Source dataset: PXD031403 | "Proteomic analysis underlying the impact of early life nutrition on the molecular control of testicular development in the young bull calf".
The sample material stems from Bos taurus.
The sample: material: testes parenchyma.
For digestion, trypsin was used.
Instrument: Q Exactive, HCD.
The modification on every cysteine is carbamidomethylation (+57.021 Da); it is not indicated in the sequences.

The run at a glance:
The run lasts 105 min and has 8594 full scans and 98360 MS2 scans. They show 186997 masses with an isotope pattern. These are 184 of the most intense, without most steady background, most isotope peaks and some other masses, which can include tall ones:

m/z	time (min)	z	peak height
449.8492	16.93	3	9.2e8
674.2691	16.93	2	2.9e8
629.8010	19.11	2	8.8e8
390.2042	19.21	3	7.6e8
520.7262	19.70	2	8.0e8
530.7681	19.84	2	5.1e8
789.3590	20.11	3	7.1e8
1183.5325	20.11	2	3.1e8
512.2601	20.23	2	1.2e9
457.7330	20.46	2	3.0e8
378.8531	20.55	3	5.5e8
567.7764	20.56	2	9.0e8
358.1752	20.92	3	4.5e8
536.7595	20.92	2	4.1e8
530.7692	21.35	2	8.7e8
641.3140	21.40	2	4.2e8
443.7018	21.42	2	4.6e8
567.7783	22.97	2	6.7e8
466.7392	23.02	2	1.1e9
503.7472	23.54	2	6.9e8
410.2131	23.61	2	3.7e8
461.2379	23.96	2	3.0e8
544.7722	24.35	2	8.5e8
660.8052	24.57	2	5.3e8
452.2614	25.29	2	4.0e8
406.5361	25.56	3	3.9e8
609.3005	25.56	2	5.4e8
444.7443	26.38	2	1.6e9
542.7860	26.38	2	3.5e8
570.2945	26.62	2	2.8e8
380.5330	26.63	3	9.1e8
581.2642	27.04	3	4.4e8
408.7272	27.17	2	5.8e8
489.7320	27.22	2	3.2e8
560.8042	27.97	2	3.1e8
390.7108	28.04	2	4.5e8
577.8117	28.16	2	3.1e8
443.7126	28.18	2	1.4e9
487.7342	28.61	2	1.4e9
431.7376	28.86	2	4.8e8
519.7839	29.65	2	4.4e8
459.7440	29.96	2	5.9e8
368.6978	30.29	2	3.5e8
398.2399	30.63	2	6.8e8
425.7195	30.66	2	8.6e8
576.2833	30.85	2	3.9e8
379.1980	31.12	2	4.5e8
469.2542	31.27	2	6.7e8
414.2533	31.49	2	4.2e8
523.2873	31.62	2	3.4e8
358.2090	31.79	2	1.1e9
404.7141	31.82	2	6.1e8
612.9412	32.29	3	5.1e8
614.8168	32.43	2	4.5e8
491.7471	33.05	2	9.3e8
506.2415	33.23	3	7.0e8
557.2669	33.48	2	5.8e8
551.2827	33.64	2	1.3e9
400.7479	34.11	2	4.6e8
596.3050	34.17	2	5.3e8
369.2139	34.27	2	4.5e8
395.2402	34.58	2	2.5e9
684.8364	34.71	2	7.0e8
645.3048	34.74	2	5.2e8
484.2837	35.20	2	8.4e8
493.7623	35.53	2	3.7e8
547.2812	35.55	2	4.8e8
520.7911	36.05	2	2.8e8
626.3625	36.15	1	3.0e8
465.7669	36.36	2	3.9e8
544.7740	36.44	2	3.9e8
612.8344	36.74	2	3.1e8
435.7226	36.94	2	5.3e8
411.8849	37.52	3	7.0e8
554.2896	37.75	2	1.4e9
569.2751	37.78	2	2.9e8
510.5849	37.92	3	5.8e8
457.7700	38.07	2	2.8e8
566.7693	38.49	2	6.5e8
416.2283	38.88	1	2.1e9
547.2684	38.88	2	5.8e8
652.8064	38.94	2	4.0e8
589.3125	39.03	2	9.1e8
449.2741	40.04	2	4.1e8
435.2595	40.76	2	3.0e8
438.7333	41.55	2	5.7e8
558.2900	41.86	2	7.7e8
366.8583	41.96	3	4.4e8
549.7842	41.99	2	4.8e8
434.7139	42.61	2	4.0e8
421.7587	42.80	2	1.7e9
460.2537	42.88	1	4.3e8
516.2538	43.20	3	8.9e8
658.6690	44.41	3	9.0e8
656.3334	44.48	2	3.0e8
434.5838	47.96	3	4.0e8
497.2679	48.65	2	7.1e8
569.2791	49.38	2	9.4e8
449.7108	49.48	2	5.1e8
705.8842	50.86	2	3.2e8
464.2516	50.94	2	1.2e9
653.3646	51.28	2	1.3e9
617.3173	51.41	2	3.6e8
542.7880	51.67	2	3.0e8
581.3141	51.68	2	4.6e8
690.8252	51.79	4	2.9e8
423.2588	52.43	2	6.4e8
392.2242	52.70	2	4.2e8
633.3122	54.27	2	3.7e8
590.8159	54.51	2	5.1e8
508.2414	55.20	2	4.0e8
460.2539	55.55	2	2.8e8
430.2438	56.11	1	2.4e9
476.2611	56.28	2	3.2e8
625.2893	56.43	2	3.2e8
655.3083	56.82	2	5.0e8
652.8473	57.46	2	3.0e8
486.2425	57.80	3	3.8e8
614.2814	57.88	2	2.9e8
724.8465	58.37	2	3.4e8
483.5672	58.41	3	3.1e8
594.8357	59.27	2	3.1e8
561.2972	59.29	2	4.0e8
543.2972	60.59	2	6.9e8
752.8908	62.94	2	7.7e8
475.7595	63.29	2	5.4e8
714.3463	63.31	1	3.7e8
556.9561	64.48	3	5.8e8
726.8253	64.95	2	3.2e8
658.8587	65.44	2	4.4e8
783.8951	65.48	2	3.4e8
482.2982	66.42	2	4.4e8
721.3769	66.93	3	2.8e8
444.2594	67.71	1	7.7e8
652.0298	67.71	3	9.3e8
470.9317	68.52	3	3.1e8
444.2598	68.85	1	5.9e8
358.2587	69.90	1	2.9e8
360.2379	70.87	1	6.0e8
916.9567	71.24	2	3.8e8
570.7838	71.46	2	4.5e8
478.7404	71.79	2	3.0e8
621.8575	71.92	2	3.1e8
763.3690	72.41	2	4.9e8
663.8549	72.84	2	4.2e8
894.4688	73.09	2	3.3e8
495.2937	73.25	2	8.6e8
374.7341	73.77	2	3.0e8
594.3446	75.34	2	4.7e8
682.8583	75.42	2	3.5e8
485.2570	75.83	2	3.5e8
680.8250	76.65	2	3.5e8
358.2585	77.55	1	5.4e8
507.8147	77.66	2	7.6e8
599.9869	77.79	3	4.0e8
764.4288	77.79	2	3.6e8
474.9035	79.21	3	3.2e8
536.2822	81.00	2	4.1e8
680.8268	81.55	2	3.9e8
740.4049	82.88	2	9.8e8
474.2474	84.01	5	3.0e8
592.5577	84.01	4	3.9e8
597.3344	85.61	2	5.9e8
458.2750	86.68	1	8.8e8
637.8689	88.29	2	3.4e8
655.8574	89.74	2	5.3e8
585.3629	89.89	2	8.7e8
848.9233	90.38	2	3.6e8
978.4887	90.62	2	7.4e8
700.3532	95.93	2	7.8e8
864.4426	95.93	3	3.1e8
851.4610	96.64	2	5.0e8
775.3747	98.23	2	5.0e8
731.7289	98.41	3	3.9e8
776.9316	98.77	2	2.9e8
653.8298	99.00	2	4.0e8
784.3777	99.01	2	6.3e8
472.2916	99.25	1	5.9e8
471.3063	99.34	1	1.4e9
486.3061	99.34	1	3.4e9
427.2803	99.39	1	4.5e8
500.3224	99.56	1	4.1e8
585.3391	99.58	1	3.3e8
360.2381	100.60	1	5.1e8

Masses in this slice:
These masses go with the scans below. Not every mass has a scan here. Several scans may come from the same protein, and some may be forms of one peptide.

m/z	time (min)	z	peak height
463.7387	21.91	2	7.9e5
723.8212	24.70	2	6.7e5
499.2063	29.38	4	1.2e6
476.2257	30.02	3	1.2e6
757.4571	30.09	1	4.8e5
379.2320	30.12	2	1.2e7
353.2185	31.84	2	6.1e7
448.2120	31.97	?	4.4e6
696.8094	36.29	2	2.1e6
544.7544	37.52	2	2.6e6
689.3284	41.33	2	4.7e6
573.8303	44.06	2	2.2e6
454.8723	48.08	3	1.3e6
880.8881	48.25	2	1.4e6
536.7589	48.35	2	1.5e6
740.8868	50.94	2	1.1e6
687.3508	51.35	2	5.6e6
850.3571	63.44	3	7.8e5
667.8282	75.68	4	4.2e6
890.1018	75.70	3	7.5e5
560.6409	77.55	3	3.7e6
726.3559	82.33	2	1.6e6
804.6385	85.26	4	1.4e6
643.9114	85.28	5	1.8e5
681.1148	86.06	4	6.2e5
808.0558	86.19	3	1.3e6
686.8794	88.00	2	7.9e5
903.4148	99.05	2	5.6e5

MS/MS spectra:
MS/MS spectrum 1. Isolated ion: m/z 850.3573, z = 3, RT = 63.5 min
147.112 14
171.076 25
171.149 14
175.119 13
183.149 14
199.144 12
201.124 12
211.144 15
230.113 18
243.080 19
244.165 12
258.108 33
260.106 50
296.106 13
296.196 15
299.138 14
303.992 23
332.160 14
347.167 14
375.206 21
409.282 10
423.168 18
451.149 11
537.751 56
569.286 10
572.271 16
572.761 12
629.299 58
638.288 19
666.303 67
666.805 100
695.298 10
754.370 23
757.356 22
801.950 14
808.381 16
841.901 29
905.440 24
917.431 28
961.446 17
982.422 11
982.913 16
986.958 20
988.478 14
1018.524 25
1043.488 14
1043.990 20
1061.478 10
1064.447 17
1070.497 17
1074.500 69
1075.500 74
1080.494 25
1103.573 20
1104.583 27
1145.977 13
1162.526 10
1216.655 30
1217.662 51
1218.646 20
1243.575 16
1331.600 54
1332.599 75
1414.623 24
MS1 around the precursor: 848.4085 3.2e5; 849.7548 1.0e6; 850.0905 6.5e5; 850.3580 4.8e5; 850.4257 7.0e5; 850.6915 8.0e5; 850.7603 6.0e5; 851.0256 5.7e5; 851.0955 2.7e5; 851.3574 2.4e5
Candidate sequences:
1. VCYYYDGDVGNYYYGQGHPMK 99%
Protein: Histone deacetylase 1 (HDAC1, Q32PJ8)
Identified fragments:
260.106,b2
917.431,y8
1080.494,y9
1414.623,y12
754.370,y7
757.356,y13 2+
375.206,y3
423.168,b3
1243.575,y10
147.112,y1
982.422,y17 2+
569.286,y5

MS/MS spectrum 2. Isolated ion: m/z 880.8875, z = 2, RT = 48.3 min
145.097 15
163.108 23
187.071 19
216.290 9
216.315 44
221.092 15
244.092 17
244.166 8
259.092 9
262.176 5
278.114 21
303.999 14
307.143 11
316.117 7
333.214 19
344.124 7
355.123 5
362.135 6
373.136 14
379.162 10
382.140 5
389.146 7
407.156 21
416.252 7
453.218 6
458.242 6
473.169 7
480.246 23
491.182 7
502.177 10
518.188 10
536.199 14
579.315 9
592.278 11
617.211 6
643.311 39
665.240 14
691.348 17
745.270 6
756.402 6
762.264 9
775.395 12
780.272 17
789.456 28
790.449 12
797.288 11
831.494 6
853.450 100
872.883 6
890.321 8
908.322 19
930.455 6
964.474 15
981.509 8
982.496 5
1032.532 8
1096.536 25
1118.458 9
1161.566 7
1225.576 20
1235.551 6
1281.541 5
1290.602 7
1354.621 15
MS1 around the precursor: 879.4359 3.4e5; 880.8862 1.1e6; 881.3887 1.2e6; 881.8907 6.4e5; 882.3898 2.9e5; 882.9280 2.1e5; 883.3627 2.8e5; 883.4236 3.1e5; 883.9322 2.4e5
Candidate sequences:
1. YGGEEEDQPIYM(diox)AVK 85%
Protein: Neudesin (NENF, Q1JQA5)
Identified fragments:
853.450,y7
643.311,y5
1096.536,y9
480.246,y4
278.114,b3
407.156,b4
1225.576,y10
187.071,int. GE
908.322,b8
244.092,int. DQ
780.272,b7
1354.621,y11
221.092,b2
964.474,y8-NH3
665.240,b6
536.199,b5
373.136,int. EDQ
379.162,a4
502.177,int. EEDQ
518.188,b5-H2O
259.092,int. EE
762.264,b7-H2O
1118.458,b10
981.509,y8
890.321,b8-H2O
389.146,b4-H2O
756.402,y6
1281.541,b11
355.123,int. EDQ-H2O

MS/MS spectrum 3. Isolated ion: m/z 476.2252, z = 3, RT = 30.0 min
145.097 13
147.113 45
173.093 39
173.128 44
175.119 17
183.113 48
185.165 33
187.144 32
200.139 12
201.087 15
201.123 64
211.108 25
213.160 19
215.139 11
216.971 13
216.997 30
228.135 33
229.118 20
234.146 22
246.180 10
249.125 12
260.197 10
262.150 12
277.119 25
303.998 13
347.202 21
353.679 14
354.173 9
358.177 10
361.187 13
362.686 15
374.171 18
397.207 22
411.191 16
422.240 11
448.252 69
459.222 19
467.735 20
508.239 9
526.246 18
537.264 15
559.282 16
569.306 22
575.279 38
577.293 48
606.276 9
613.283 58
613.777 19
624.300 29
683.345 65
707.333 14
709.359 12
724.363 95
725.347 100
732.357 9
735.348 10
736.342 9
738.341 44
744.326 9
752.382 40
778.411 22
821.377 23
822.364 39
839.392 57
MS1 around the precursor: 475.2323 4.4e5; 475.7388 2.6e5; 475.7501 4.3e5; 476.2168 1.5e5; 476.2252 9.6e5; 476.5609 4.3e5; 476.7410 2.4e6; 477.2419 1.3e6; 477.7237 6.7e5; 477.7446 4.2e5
Candidate sequences:
1. SIRPDNMSEYSK 99%
Protein: Histone deacetylase 1 (HDAC1, Q32PJ8)
Identified fragments:
683.345,b6
201.123,b2
613.283,y5
183.113,b2-H2O
147.113,y1
173.128,a2
397.207,y3
569.306,b5
234.146,y2
613.777,y10 2+
526.246,y4
508.239,y4-H2O
744.326,y6
Likely also present: LNTSDFQK, charge 2, m/z 476.74; its peaks: b2 228.135, y3 422.240, y4 537.264, y5 624.300, y6 725.347, y7 839.392

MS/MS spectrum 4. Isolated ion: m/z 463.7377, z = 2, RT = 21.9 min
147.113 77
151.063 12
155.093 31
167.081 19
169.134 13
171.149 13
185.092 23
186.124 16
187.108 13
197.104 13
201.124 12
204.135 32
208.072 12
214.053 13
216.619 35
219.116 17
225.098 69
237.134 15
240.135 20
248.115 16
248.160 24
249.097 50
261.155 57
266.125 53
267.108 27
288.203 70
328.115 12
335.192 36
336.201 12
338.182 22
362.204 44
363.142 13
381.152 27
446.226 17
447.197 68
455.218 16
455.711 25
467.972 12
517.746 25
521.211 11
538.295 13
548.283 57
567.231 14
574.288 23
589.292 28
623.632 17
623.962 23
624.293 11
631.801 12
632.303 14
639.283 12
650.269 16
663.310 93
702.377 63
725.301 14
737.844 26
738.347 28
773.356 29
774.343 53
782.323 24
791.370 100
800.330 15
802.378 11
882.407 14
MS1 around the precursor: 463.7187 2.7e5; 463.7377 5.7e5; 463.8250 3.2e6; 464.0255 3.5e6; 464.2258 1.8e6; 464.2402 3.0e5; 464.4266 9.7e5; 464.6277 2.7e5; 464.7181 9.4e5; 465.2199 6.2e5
Candidate sequences:
1. SHLEGDLR 90%
Protein: Nuclear receptor corepressor 2 (NCOR2, A0A3Q1MY21)
Identified fragments:
288.203,y2
225.098,b2
702.377,y6
589.292,y5
338.182,b3
197.104,a2

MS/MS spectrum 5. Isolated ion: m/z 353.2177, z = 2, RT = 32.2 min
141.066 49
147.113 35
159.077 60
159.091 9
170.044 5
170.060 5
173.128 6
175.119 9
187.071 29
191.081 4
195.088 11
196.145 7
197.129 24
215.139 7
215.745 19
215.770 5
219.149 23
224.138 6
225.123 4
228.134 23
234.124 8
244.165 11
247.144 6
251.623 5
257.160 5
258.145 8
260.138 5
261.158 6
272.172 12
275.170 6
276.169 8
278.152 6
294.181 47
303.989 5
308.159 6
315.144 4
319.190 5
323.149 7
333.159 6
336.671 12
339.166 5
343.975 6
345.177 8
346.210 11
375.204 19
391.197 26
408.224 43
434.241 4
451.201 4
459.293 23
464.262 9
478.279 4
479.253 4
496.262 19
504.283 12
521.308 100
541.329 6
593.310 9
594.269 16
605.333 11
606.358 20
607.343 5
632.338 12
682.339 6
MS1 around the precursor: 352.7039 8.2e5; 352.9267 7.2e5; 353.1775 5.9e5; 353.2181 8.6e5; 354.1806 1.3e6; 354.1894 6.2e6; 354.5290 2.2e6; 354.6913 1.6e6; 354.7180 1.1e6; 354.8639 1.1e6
Candidate sequences: no peptide assigned

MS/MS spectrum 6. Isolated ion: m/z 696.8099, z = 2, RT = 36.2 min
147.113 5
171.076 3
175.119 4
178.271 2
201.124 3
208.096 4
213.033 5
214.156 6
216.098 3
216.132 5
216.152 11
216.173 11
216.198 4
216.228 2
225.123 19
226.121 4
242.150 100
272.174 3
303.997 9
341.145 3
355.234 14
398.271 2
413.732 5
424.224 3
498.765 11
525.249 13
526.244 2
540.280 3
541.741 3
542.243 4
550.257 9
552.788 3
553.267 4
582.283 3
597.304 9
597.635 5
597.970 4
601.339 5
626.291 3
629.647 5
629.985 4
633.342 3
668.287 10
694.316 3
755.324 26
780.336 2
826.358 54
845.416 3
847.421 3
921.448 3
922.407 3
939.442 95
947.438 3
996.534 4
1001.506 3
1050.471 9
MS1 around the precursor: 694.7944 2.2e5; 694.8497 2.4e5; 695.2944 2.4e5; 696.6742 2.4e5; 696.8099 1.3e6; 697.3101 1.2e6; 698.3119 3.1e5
Candidate sequences: none found

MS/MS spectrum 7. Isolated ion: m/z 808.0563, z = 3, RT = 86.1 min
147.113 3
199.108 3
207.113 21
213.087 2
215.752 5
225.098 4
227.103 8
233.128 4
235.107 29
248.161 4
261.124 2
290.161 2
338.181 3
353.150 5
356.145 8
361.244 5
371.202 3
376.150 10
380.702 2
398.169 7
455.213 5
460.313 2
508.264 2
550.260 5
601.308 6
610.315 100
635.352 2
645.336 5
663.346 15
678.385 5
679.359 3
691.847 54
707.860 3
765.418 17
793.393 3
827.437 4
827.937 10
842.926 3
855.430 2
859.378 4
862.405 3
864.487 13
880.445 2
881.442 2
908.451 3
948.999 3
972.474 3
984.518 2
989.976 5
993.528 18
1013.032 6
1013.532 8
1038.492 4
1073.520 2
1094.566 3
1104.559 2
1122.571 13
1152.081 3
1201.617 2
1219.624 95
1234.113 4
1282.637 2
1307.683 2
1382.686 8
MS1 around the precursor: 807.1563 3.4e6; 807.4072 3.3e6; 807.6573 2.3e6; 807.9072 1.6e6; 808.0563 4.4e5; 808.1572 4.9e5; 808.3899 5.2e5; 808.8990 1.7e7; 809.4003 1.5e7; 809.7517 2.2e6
Candidate sequences:
1. GSEGLYMVNGPPHFTESTVFPR 60%
Protein: Eukaryotic translation initiation factor 2A (EIF2A, A0AAA9SB04), if the peptide is right
Identified fragments:
989.976,y17 2+
842.926,y15 2+
707.860,y12 2+
908.451,y16 2+
793.393,y14 2+
Likely also present: SFYPEEVSSMVLTK, charge 2, m/z 808.90; its peaks: y1 147.113, b2 235.107, y2 248.161, y3 361.244, b3 398.169, y4 460.313, y6 678.385, y7 765.418, y8 864.487, y9 993.528, y10 1122.571, y11 1219.624, y12 1382.686

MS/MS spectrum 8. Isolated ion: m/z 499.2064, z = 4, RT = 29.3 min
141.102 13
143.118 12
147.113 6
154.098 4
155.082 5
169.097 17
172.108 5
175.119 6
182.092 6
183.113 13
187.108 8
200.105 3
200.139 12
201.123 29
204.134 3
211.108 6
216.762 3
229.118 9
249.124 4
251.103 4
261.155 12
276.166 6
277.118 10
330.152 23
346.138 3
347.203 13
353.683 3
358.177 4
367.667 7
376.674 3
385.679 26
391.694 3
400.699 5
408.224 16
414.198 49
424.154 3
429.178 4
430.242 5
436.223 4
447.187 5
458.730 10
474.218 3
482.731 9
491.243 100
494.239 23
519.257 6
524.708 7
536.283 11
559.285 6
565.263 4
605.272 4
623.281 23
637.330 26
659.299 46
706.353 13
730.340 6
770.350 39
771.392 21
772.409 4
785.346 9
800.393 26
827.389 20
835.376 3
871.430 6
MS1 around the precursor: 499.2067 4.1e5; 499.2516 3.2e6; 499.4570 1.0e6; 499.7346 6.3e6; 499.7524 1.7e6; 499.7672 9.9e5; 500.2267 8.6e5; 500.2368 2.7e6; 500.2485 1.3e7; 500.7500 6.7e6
Candidate sequences:
1. NHGESSHSPDMSYEAMSK 60%
Protein: sn-1-specific diacylglycerol lipase ABHD11 (ABHD11, Q3SZ73), if the peptide is right
Identified fragments:
524.708,b10 2+
147.113,y1
565.263,y5
436.223,y4
Likely also present: EVFEM(ox)ATR, charge 2, m/z 499.73; its peaks: y1 175.119, b2 229.118, y2 276.166, y3 347.203, y4 494.239, y5 623.281, y6 770.350

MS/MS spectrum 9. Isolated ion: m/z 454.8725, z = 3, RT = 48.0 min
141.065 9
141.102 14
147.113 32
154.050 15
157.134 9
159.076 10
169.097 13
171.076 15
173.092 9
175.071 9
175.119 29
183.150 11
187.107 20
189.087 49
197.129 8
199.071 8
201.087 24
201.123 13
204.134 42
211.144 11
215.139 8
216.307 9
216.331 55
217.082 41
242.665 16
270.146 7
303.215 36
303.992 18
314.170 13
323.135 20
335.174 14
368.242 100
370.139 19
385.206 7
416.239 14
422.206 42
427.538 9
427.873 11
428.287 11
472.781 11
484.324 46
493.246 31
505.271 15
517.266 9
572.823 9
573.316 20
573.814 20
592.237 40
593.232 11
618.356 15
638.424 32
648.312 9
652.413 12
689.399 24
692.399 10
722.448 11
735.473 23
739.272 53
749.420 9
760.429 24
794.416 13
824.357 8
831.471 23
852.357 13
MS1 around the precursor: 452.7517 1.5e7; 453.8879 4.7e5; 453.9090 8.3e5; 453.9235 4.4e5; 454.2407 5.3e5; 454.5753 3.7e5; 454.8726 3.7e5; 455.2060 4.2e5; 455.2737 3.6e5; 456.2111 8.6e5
Candidate sequences:
1. EDLHDM(ox)LASMGK 90%
Protein: a variant or close relative of Myosin regulatory light polypeptide 9 (MYL9, Q5E9E2)
Identified fragments:
739.272,b6-H2O
204.134,y2
422.206,y4
217.082,a2
592.237,b5-H2O
147.113,y1
493.246,y5
187.107,y2-NH3
370.139,b6-H2O 2+
335.174,y3
852.357,b7-H2O
Likely also present: SEAELAAALSDKR, charge 3, m/z 454.24; its peaks: y1 175.119, y2 303.215, y4 505.271, y5 618.356, y6 689.399, y7 760.429, y8 831.471

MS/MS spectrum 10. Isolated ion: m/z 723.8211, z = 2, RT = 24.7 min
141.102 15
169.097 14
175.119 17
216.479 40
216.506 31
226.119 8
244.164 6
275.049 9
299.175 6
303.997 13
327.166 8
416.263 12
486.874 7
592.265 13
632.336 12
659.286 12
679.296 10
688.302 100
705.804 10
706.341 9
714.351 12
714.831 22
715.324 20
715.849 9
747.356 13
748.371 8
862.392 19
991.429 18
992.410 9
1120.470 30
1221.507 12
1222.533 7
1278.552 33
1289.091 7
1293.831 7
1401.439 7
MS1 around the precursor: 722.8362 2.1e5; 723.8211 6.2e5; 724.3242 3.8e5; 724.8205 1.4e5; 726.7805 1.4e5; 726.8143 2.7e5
Candidate sequences:
1. APGTEEDDSELQR 99%
Protein: Nuclear cap-binding protein subunit 3 (NCBP3, E1BM89)
Identified fragments:
688.302,y12 2+
1278.552,y11
1120.470,y9
862.392,y7
991.429,y8
175.119,y1
141.102,a2
169.097,b2
747.356,y6
1221.507,y10
632.336,y5
416.263,y3
679.296,y12-H2O 2+
226.119,b3
327.166,b4

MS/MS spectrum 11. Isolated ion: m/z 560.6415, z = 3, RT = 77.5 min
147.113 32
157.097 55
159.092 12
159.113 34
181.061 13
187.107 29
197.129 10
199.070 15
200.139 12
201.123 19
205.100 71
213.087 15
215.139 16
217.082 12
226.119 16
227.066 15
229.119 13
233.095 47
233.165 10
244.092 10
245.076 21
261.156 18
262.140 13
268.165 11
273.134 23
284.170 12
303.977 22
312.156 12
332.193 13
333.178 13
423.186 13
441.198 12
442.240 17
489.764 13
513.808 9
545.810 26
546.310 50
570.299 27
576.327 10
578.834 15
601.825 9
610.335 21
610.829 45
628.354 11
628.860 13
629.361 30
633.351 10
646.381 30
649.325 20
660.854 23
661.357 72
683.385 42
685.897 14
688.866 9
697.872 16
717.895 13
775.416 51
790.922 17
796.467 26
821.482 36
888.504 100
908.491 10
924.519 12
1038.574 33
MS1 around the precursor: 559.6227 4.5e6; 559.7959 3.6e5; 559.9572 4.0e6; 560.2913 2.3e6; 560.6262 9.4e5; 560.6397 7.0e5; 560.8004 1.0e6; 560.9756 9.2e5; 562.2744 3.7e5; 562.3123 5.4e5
Candidate sequences:
1. VSVENINQLLQSAHK 99%
Protein: Anamorsin (CIAPIN1, Q5EAC7)
Identified fragments:
683.385,y6
159.113,a2
1038.574,y9
147.113,y1
187.107,b2
570.299,y5
796.467,y7
790.922,y14 2+
442.240,y4
697.872,y12 2+
284.170,y2
924.519,y8
268.165,b3-H2O
633.351,y11 2+
576.327,y10 2+
688.866,y12-H2O 2+

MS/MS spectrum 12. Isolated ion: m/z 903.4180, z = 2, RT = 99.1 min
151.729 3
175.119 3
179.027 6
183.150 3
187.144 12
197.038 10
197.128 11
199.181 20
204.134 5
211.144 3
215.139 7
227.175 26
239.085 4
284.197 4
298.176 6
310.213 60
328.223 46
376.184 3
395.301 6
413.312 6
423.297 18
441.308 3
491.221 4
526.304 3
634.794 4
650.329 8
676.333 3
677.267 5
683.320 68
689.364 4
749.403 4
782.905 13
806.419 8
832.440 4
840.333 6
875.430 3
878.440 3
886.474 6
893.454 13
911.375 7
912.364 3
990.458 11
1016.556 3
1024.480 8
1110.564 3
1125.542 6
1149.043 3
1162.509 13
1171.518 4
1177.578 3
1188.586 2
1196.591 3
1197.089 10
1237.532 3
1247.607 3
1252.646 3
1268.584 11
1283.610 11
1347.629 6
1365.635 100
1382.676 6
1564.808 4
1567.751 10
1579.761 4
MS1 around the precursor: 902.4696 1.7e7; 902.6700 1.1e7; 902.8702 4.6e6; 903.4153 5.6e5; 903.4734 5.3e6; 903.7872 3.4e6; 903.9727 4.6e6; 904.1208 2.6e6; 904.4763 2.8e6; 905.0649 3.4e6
Candidate sequences: no confident match

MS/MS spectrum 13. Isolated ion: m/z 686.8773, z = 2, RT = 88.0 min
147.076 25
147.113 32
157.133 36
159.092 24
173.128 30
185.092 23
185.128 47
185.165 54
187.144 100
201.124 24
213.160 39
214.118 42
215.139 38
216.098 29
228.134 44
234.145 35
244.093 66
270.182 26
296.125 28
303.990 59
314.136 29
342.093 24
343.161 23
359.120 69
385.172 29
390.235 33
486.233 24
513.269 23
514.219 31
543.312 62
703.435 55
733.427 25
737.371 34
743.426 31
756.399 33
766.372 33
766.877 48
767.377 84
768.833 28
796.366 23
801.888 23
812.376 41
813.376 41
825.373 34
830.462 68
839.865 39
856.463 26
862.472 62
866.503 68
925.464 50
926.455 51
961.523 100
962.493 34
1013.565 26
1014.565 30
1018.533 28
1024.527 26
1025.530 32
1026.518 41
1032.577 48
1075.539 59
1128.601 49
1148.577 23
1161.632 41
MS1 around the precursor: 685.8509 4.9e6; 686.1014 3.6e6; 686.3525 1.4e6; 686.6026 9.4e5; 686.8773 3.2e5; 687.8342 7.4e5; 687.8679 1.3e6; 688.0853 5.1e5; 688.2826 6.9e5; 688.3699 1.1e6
Candidate sequences:
1. ALINMSSLPALDK 90%
Protein: Nuclear cap-binding protein subunit 3 (NCBP3, E1BM89)
Identified fragments:
830.462,y8
543.312,y5
1075.539,y10
185.128,b2
157.133,a2
147.113,y1
743.426,y7
Likely also present: VNEAVECLLSLK, charge 2, m/z 687.87; its peaks: b2 214.118, b3 343.161, b5 513.269, y6 733.427, y7 862.472, y9 1032.577

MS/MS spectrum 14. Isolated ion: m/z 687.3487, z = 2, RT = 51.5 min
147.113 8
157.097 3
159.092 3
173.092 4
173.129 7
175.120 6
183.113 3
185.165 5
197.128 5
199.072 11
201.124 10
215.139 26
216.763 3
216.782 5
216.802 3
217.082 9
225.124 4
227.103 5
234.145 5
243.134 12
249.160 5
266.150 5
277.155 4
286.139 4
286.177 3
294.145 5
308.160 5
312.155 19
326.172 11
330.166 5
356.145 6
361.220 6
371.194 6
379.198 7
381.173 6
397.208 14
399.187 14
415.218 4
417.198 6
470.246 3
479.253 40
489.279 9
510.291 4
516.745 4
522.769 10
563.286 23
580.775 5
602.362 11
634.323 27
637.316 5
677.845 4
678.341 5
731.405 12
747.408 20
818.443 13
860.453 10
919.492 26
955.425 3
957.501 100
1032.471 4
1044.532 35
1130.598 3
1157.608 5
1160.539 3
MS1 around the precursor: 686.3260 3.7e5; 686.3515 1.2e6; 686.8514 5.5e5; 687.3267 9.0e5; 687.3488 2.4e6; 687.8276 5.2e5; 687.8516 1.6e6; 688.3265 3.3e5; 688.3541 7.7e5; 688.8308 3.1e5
Candidate sequences:
1. ESLSPEEIQSVR 99%
Protein: Anamorsin (CIAPIN1, Q5EAC7)
Identified fragments:
957.501,y8
479.253,y8 2+
1044.532,y9
215.139,int. EI-CO
312.155,b3-H2O
399.187,b4-H2O
731.405,y6
243.134,int. EI
602.362,y5
199.072,b2-H2O
860.453,y7
522.769,y9 2+
201.124,int. SL
489.279,y4
217.082,b2
173.129,int. SL-CO
361.220,y3
175.120,y1
417.198,b4
371.194,int. EIQ
356.145,int. PEE
227.103,int. PE
1157.608,y10
330.166,b3
678.341,parent-H2O 2+
225.124,int. EI-H2O
183.113,int. SL-H2O
470.246,y8-H2O 2+

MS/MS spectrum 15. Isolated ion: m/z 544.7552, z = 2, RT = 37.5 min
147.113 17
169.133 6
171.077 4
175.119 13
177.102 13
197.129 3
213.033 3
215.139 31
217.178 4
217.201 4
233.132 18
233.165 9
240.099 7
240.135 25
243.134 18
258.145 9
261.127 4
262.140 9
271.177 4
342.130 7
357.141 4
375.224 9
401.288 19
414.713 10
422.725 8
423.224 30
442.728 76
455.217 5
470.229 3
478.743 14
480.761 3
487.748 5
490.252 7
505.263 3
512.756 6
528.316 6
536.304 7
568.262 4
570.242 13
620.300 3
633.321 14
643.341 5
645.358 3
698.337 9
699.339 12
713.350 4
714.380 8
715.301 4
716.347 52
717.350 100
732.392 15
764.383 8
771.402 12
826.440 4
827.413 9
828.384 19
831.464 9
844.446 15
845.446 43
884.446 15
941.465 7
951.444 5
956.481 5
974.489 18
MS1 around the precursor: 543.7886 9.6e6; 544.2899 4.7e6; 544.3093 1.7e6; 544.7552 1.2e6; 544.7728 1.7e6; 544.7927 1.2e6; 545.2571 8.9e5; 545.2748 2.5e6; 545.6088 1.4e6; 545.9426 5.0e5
Candidate sequences:
1. M(ox)ILM(ox)YEEK 90%
Protein: Allograft inflammatory factor 1 (AIF1, Q9BDK2)
Identified fragments:
828.384,y6
233.132,a2
147.113,y1
258.145,y2-H2O
764.383,y6-CH4SO
941.465,y7
512.756,parent-CH4SO 2+
568.262,y4
261.127,b2
715.301,y5
197.129,b2-CH4SO

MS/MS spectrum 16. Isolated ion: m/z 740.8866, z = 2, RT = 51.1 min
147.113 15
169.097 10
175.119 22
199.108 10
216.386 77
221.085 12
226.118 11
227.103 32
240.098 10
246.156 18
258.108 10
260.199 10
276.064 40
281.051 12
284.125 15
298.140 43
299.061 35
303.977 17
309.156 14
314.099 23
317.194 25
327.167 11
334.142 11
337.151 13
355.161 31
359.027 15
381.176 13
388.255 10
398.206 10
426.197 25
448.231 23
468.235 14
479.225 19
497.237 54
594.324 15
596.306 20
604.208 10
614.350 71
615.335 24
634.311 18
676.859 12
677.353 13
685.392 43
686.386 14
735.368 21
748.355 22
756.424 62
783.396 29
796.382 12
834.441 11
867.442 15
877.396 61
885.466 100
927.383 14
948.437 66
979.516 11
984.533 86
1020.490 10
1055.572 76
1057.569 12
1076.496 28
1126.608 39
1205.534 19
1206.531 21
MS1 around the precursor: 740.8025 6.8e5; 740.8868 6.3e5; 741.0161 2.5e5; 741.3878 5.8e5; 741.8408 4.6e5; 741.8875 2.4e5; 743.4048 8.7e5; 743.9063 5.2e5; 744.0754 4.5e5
Candidate sequences:
1. AGPEAAVEAAPEGALK 99%
Protein: Nuclear receptor corepressor 2 (NCOR2, A0A3Q1MY21)
Identified fragments:
885.466,y9
984.533,y10
1055.572,y11
614.350,y6
756.424,y8
497.237,b6
298.140,int. PEA
685.392,y7
1126.608,y12
227.103,int. PE
355.161,b4
426.197,b5
596.306,b7
479.225,b6-H2O
284.125,int. GPE
147.113,y1
337.151,b4-H2O
796.382,b9
676.859,y14 2+
327.167,a4
226.118,b3
199.108,int. PE-CO
260.199,y2
169.097,int. AP
388.255,y4
240.098,int. EGA-H2O
398.206,a5
258.108,int. EGA
Likely also present: DCEQAENWMAAR, charge 2, m/z 740.80; its peaks: y1 175.119, y2 246.156, b2 276.064, y3 317.194, y4 448.231, y5 634.311, y6 748.355, y7 877.396, y8 948.437, y9 1076.496, y10 1205.534

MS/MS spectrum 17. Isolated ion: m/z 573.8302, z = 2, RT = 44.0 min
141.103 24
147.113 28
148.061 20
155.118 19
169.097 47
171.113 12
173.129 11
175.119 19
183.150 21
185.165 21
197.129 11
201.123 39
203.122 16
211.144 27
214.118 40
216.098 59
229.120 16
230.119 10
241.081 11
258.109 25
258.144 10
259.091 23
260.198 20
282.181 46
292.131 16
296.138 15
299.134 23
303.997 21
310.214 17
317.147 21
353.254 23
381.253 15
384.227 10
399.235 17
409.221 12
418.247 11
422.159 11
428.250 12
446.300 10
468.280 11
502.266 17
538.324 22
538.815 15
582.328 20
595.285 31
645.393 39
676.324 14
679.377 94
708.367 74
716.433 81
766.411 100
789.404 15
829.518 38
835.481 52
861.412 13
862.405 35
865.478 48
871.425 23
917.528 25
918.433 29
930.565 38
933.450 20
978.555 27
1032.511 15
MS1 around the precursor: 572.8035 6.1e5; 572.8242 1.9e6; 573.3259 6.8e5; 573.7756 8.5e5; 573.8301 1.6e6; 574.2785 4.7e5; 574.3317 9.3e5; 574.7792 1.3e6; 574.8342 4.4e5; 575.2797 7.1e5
Candidate sequences:
1. APLVSPPGPPSK 99%
Protein: WAS/WASL interacting protein family member 3 (WIPF3, F1N1J7)
Identified fragments:
766.411,y8
679.377,y7
865.478,y9
169.097,b2
282.181,b3
147.113,y1
978.555,y10
141.103,a2
353.254,a4
582.328,y6
310.214,int. PLV
381.253,b4
428.250,y4
468.280,b5

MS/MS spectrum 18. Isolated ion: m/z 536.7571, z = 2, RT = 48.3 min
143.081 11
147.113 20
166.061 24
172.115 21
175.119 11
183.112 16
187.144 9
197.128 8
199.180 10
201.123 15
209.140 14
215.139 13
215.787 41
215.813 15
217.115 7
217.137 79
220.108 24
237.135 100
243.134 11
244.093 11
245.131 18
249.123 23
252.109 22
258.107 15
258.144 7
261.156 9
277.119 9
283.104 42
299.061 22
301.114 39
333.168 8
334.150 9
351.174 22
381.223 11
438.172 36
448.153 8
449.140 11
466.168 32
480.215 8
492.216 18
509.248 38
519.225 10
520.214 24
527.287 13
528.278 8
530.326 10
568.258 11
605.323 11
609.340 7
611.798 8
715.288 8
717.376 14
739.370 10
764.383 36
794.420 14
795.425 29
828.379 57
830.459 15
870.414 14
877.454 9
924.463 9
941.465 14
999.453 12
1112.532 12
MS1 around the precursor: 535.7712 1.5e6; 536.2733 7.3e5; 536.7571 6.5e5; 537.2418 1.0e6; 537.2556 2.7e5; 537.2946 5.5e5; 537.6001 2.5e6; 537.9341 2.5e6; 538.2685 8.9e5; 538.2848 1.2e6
Relative to scan 15, the neutral mass is about 16.00 Da lighter. Recurring here: that scan's y1, y4, y5, y6 and y7. Moved by the same mass: scan 15's b2 to 245.131.
Candidate sequences:
1. MILM(ox)YEEK 99%
Protein: Allograft inflammatory factor 1 (AIF1, Q9BDK2)
Identified fragments:
217.137,a2
828.379,y6
764.383,y6-CH4SO
147.113,y1
245.131,b2
941.465,y7
568.258,y4
715.288,y5
258.144,y2-H2O
Likely also present: AADLQLEMTQEPHK, charge 3, m/z 537.60; its peaks: b2 143.081, b3 258.107, y3 381.223, y6 739.370, y7 870.414, y8 999.453, y9 1112.532

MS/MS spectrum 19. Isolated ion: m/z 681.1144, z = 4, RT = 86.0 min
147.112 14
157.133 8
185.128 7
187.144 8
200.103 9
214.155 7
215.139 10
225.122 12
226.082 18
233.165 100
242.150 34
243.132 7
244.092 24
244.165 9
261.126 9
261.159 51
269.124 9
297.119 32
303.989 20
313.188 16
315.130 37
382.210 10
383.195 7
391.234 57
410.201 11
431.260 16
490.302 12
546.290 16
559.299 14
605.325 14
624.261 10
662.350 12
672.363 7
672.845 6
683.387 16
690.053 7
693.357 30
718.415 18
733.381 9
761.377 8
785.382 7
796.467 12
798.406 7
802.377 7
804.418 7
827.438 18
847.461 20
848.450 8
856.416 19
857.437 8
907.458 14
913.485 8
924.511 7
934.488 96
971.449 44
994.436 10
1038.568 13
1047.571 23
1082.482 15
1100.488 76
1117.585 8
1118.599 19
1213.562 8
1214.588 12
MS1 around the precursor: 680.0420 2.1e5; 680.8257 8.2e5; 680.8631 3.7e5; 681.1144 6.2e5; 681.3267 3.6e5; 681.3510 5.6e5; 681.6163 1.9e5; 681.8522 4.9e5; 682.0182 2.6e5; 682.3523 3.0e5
Candidate sequences:
1. LQALTGDEGRVSVENINQLLQSAHK at M+1 90%
Protein: Anamorsin (CIAPIN1, Q5EAC7)
Identified fragments:
242.150,b2
683.387,y6
313.188,b3
147.112,y1
1038.568,y9
796.467,y7
225.122,b2-NH3
924.511,y8
214.155,a2

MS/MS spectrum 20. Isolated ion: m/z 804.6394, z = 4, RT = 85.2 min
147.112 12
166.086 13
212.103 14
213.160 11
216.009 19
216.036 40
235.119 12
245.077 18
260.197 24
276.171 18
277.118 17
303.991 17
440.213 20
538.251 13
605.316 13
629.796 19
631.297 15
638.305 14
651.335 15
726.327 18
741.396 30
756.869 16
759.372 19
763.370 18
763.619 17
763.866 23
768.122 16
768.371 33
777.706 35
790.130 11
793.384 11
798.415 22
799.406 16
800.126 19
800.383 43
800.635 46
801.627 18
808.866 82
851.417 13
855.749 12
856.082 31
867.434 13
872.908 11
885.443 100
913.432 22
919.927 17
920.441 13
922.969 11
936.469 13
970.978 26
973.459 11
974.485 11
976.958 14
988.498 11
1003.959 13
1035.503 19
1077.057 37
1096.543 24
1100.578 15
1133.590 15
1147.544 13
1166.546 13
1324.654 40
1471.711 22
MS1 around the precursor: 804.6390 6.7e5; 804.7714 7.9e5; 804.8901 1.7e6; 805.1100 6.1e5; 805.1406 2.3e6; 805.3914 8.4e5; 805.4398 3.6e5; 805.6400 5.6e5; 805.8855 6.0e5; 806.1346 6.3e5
Candidate sequences:
1. RILNEDGSPNLDFKPEDQPHFDIKDEF 99%
Protein: Neudesin (NENF, Q1JQA5)
Identified fragments:
885.443,b8
808.866,y13 2+
800.635,parent-NH3 4+ M+1
800.383,parent-NH3 4+
1324.654,b12
777.706,y19 3+
768.371,b20 3+
856.082,b22 3+ M+1
741.396,b6
970.978,b17 2+
1096.543,b10
1471.711,b13
798.415,b7
913.432,y7
440.213,int. PNLD
800.126,parent-H2O 4+
629.796,y10-NH3 2+
245.077,int. ED
276.171,int. FK
277.118,y2-H2O
631.297,y15 3+
651.335,y5
212.103,int. PN
638.305,y10 2+
1003.959,y16 2+
867.434,b8-H2O
1147.544,y9
605.316,b11 2+
166.086,y1
538.251,y4
235.119,int. PH
855.749,b22 3+
974.485,b25 3+
872.908,y14 2+

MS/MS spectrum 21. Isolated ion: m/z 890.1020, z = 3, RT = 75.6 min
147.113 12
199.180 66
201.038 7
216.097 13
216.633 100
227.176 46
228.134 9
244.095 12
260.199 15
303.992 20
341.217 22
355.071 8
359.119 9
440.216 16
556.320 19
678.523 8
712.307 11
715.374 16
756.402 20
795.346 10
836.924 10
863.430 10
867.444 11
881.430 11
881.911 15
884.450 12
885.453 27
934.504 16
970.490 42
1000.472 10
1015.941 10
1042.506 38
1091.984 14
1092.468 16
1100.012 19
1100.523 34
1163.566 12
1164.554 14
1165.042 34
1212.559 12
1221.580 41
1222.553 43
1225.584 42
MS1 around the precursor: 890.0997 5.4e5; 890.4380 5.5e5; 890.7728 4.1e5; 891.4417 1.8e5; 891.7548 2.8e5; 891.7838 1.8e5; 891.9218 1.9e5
Candidate sequences:
1. ILNEDGSPNLDFKPEDQPHFDIK 90%
Protein: Neudesin (NENF, Q1JQA5)
Identified fragments:
199.180,a2
227.176,b2
1225.584,y10
970.490,y16 2+
1221.580,y21 2+
1042.506,y18 2+
1100.523,y19 2+ M+1
341.217,b3
756.402,y6
1100.012,y19 2+
715.374,int. PNLDFK
440.216,int. PNLD
260.199,y2
1164.554,y20 2+
216.097,int. NE-CO
147.113,y1
884.450,y7
1212.559,y21-H2O 2+
244.095,int. NE
867.444,y7-NH3
712.307,b7-NH3
359.119,int. NED
228.134,int. LN

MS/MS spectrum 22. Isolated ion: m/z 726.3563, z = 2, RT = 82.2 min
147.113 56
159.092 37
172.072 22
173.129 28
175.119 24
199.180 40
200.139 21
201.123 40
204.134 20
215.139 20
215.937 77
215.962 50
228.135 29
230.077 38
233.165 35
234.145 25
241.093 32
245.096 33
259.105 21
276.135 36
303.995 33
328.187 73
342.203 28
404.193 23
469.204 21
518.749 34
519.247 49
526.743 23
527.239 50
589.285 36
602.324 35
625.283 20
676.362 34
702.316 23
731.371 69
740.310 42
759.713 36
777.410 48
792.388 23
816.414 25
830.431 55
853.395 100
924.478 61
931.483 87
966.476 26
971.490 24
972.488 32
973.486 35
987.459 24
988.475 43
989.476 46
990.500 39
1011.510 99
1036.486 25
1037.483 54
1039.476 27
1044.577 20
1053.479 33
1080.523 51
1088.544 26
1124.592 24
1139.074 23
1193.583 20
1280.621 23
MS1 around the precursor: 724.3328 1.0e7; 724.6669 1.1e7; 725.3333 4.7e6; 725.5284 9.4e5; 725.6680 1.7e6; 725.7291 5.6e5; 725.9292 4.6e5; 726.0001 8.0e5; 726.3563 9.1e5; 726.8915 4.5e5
Candidate sequences:
1. NGSLNIIDDFESK 99%
Protein: WAS/WASL interacting protein family member 3 (WIPF3, F1N1J7)
Identified fragments:
853.395,y7
147.113,y1
1080.523,y9
740.310,y6
241.093,b3-H2O
966.476,y8
234.145,y2
172.072,b2
259.105,b3
469.204,b5-NH3
625.283,y5
Likely also present: VDLLSFTGSTQVGK, charge 2, m/z 726.39; its peaks: y2 204.134, b3 328.187, y7 676.362, y8 777.410, y9 924.478, y10 1011.510, y11 1124.592

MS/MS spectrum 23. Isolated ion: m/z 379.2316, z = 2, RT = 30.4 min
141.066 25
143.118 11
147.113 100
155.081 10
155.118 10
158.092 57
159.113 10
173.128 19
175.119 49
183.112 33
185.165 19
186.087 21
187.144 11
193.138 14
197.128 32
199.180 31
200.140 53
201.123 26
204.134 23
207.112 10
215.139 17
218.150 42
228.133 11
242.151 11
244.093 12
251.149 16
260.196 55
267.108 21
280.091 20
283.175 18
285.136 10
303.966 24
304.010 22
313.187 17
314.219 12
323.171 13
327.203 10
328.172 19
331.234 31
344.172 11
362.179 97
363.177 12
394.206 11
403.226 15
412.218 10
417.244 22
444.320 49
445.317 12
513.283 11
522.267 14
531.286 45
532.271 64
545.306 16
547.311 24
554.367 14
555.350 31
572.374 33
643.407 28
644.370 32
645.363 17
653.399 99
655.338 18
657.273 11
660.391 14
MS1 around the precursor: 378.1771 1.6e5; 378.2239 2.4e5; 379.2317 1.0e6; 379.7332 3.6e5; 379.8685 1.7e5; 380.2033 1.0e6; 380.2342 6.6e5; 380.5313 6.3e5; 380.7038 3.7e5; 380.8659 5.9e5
Candidate sequences:
1. NAQLALK 99%
Protein: WAS/WASL interacting protein family member 3 (WIPF3, F1N1J7)
Identified fragments:
147.113,y1
158.092,a2
260.196,y2
444.320,y4
572.374,y5
555.350,y5-NH3
331.234,y3
643.407,y6
186.087,b2
313.187,int. AQL

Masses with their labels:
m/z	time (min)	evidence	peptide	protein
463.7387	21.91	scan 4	SHLEGDLR	NCOR2
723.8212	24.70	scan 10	APGTEEDDSELQR	NCBP3
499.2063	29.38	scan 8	NHGESSHSPDMSYEAMSK (uncertain)	ABHD11, if the peptide is right
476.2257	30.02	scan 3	SIRPDNMSEYSK	HDAC1
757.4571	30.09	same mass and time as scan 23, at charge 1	NAQLALK	WIPF3
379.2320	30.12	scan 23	NAQLALK	WIPF3
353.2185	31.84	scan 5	unknown	-
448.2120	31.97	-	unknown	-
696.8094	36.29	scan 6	unknown	-
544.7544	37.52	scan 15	M(ox)ILM(ox)YEEK	AIF1
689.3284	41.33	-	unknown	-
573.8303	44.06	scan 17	APLVSPPGPPSK	WIPF3
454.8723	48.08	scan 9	EDLHDM(ox)LASMGK	a variant or close relative of MYL9
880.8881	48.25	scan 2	YGGEEEDQPIYM(diox)AVK	NENF
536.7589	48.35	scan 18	MILM(ox)YEEK	AIF1
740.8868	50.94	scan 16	AGPEAAVEAAPEGALK	NCOR2
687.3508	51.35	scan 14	ESLSPEEIQSVR	CIAPIN1
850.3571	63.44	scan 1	VCYYYDGDVGNYYYGQGHPMK	HDAC1
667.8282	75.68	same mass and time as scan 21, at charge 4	ILNEDGSPNLDFKPEDQPHFDIK	NENF
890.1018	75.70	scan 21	ILNEDGSPNLDFKPEDQPHFDIK	NENF
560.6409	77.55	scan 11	VSVENINQLLQSAHK	CIAPIN1
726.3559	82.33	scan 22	NGSLNIIDDFESK	WIPF3
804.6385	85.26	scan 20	RILNEDGSPNLDFKPEDQPHFDIKDEF	NENF
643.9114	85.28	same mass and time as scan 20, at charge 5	RILNEDGSPNLDFKPEDQPHFDIKDEF	NENF
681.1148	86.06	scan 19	LQALTGDEGRVSVENINQLLQSAHK at M+1	CIAPIN1
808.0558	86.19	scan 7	GSEGLYMVNGPPHFTESTVFPR (uncertain)	EIF2A, if the peptide is right
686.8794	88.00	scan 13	ALINMSSLPALDK	NCBP3
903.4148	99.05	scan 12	unknown	-

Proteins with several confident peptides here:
- Scans 1 and 3: 2 peptides of Histone deacetylase 1 (HDAC1, Q32PJ8). These scans cover residues 11-31 and 78-89 of its 482 residues.
- Scans 2, 20 and 21: 3 peptides of Neudesin (NENF, Q1JQA5). These scans cover residues 52-66 and 143-169 of its 169 residues.
- Scans 4 and 16: 2 peptides of Nuclear receptor corepressor 2 (NCOR2, A0A3Q1MY21). These scans cover residues 885-900 and 2142-2149 of its 2578 residues.
- Scans 10 and 13: 2 peptides of Nuclear cap-binding protein subunit 3 (NCBP3, E1BM89). These scans cover residues 172-184 and 557-569 of its 610 residues.
- Scans 11, 14 and 19: 3 peptides of Anamorsin (CIAPIN1, Q5EAC7). These scans cover residues 32-56 and 133-144 of its 310 residues.
- Scans 17, 22 and 23: 3 peptides of WAS/WASL interacting protein family member 3 (WIPF3, F1N1J7). These scans cover residues 204-215, 418-430 and 482-488 of its 491 residues.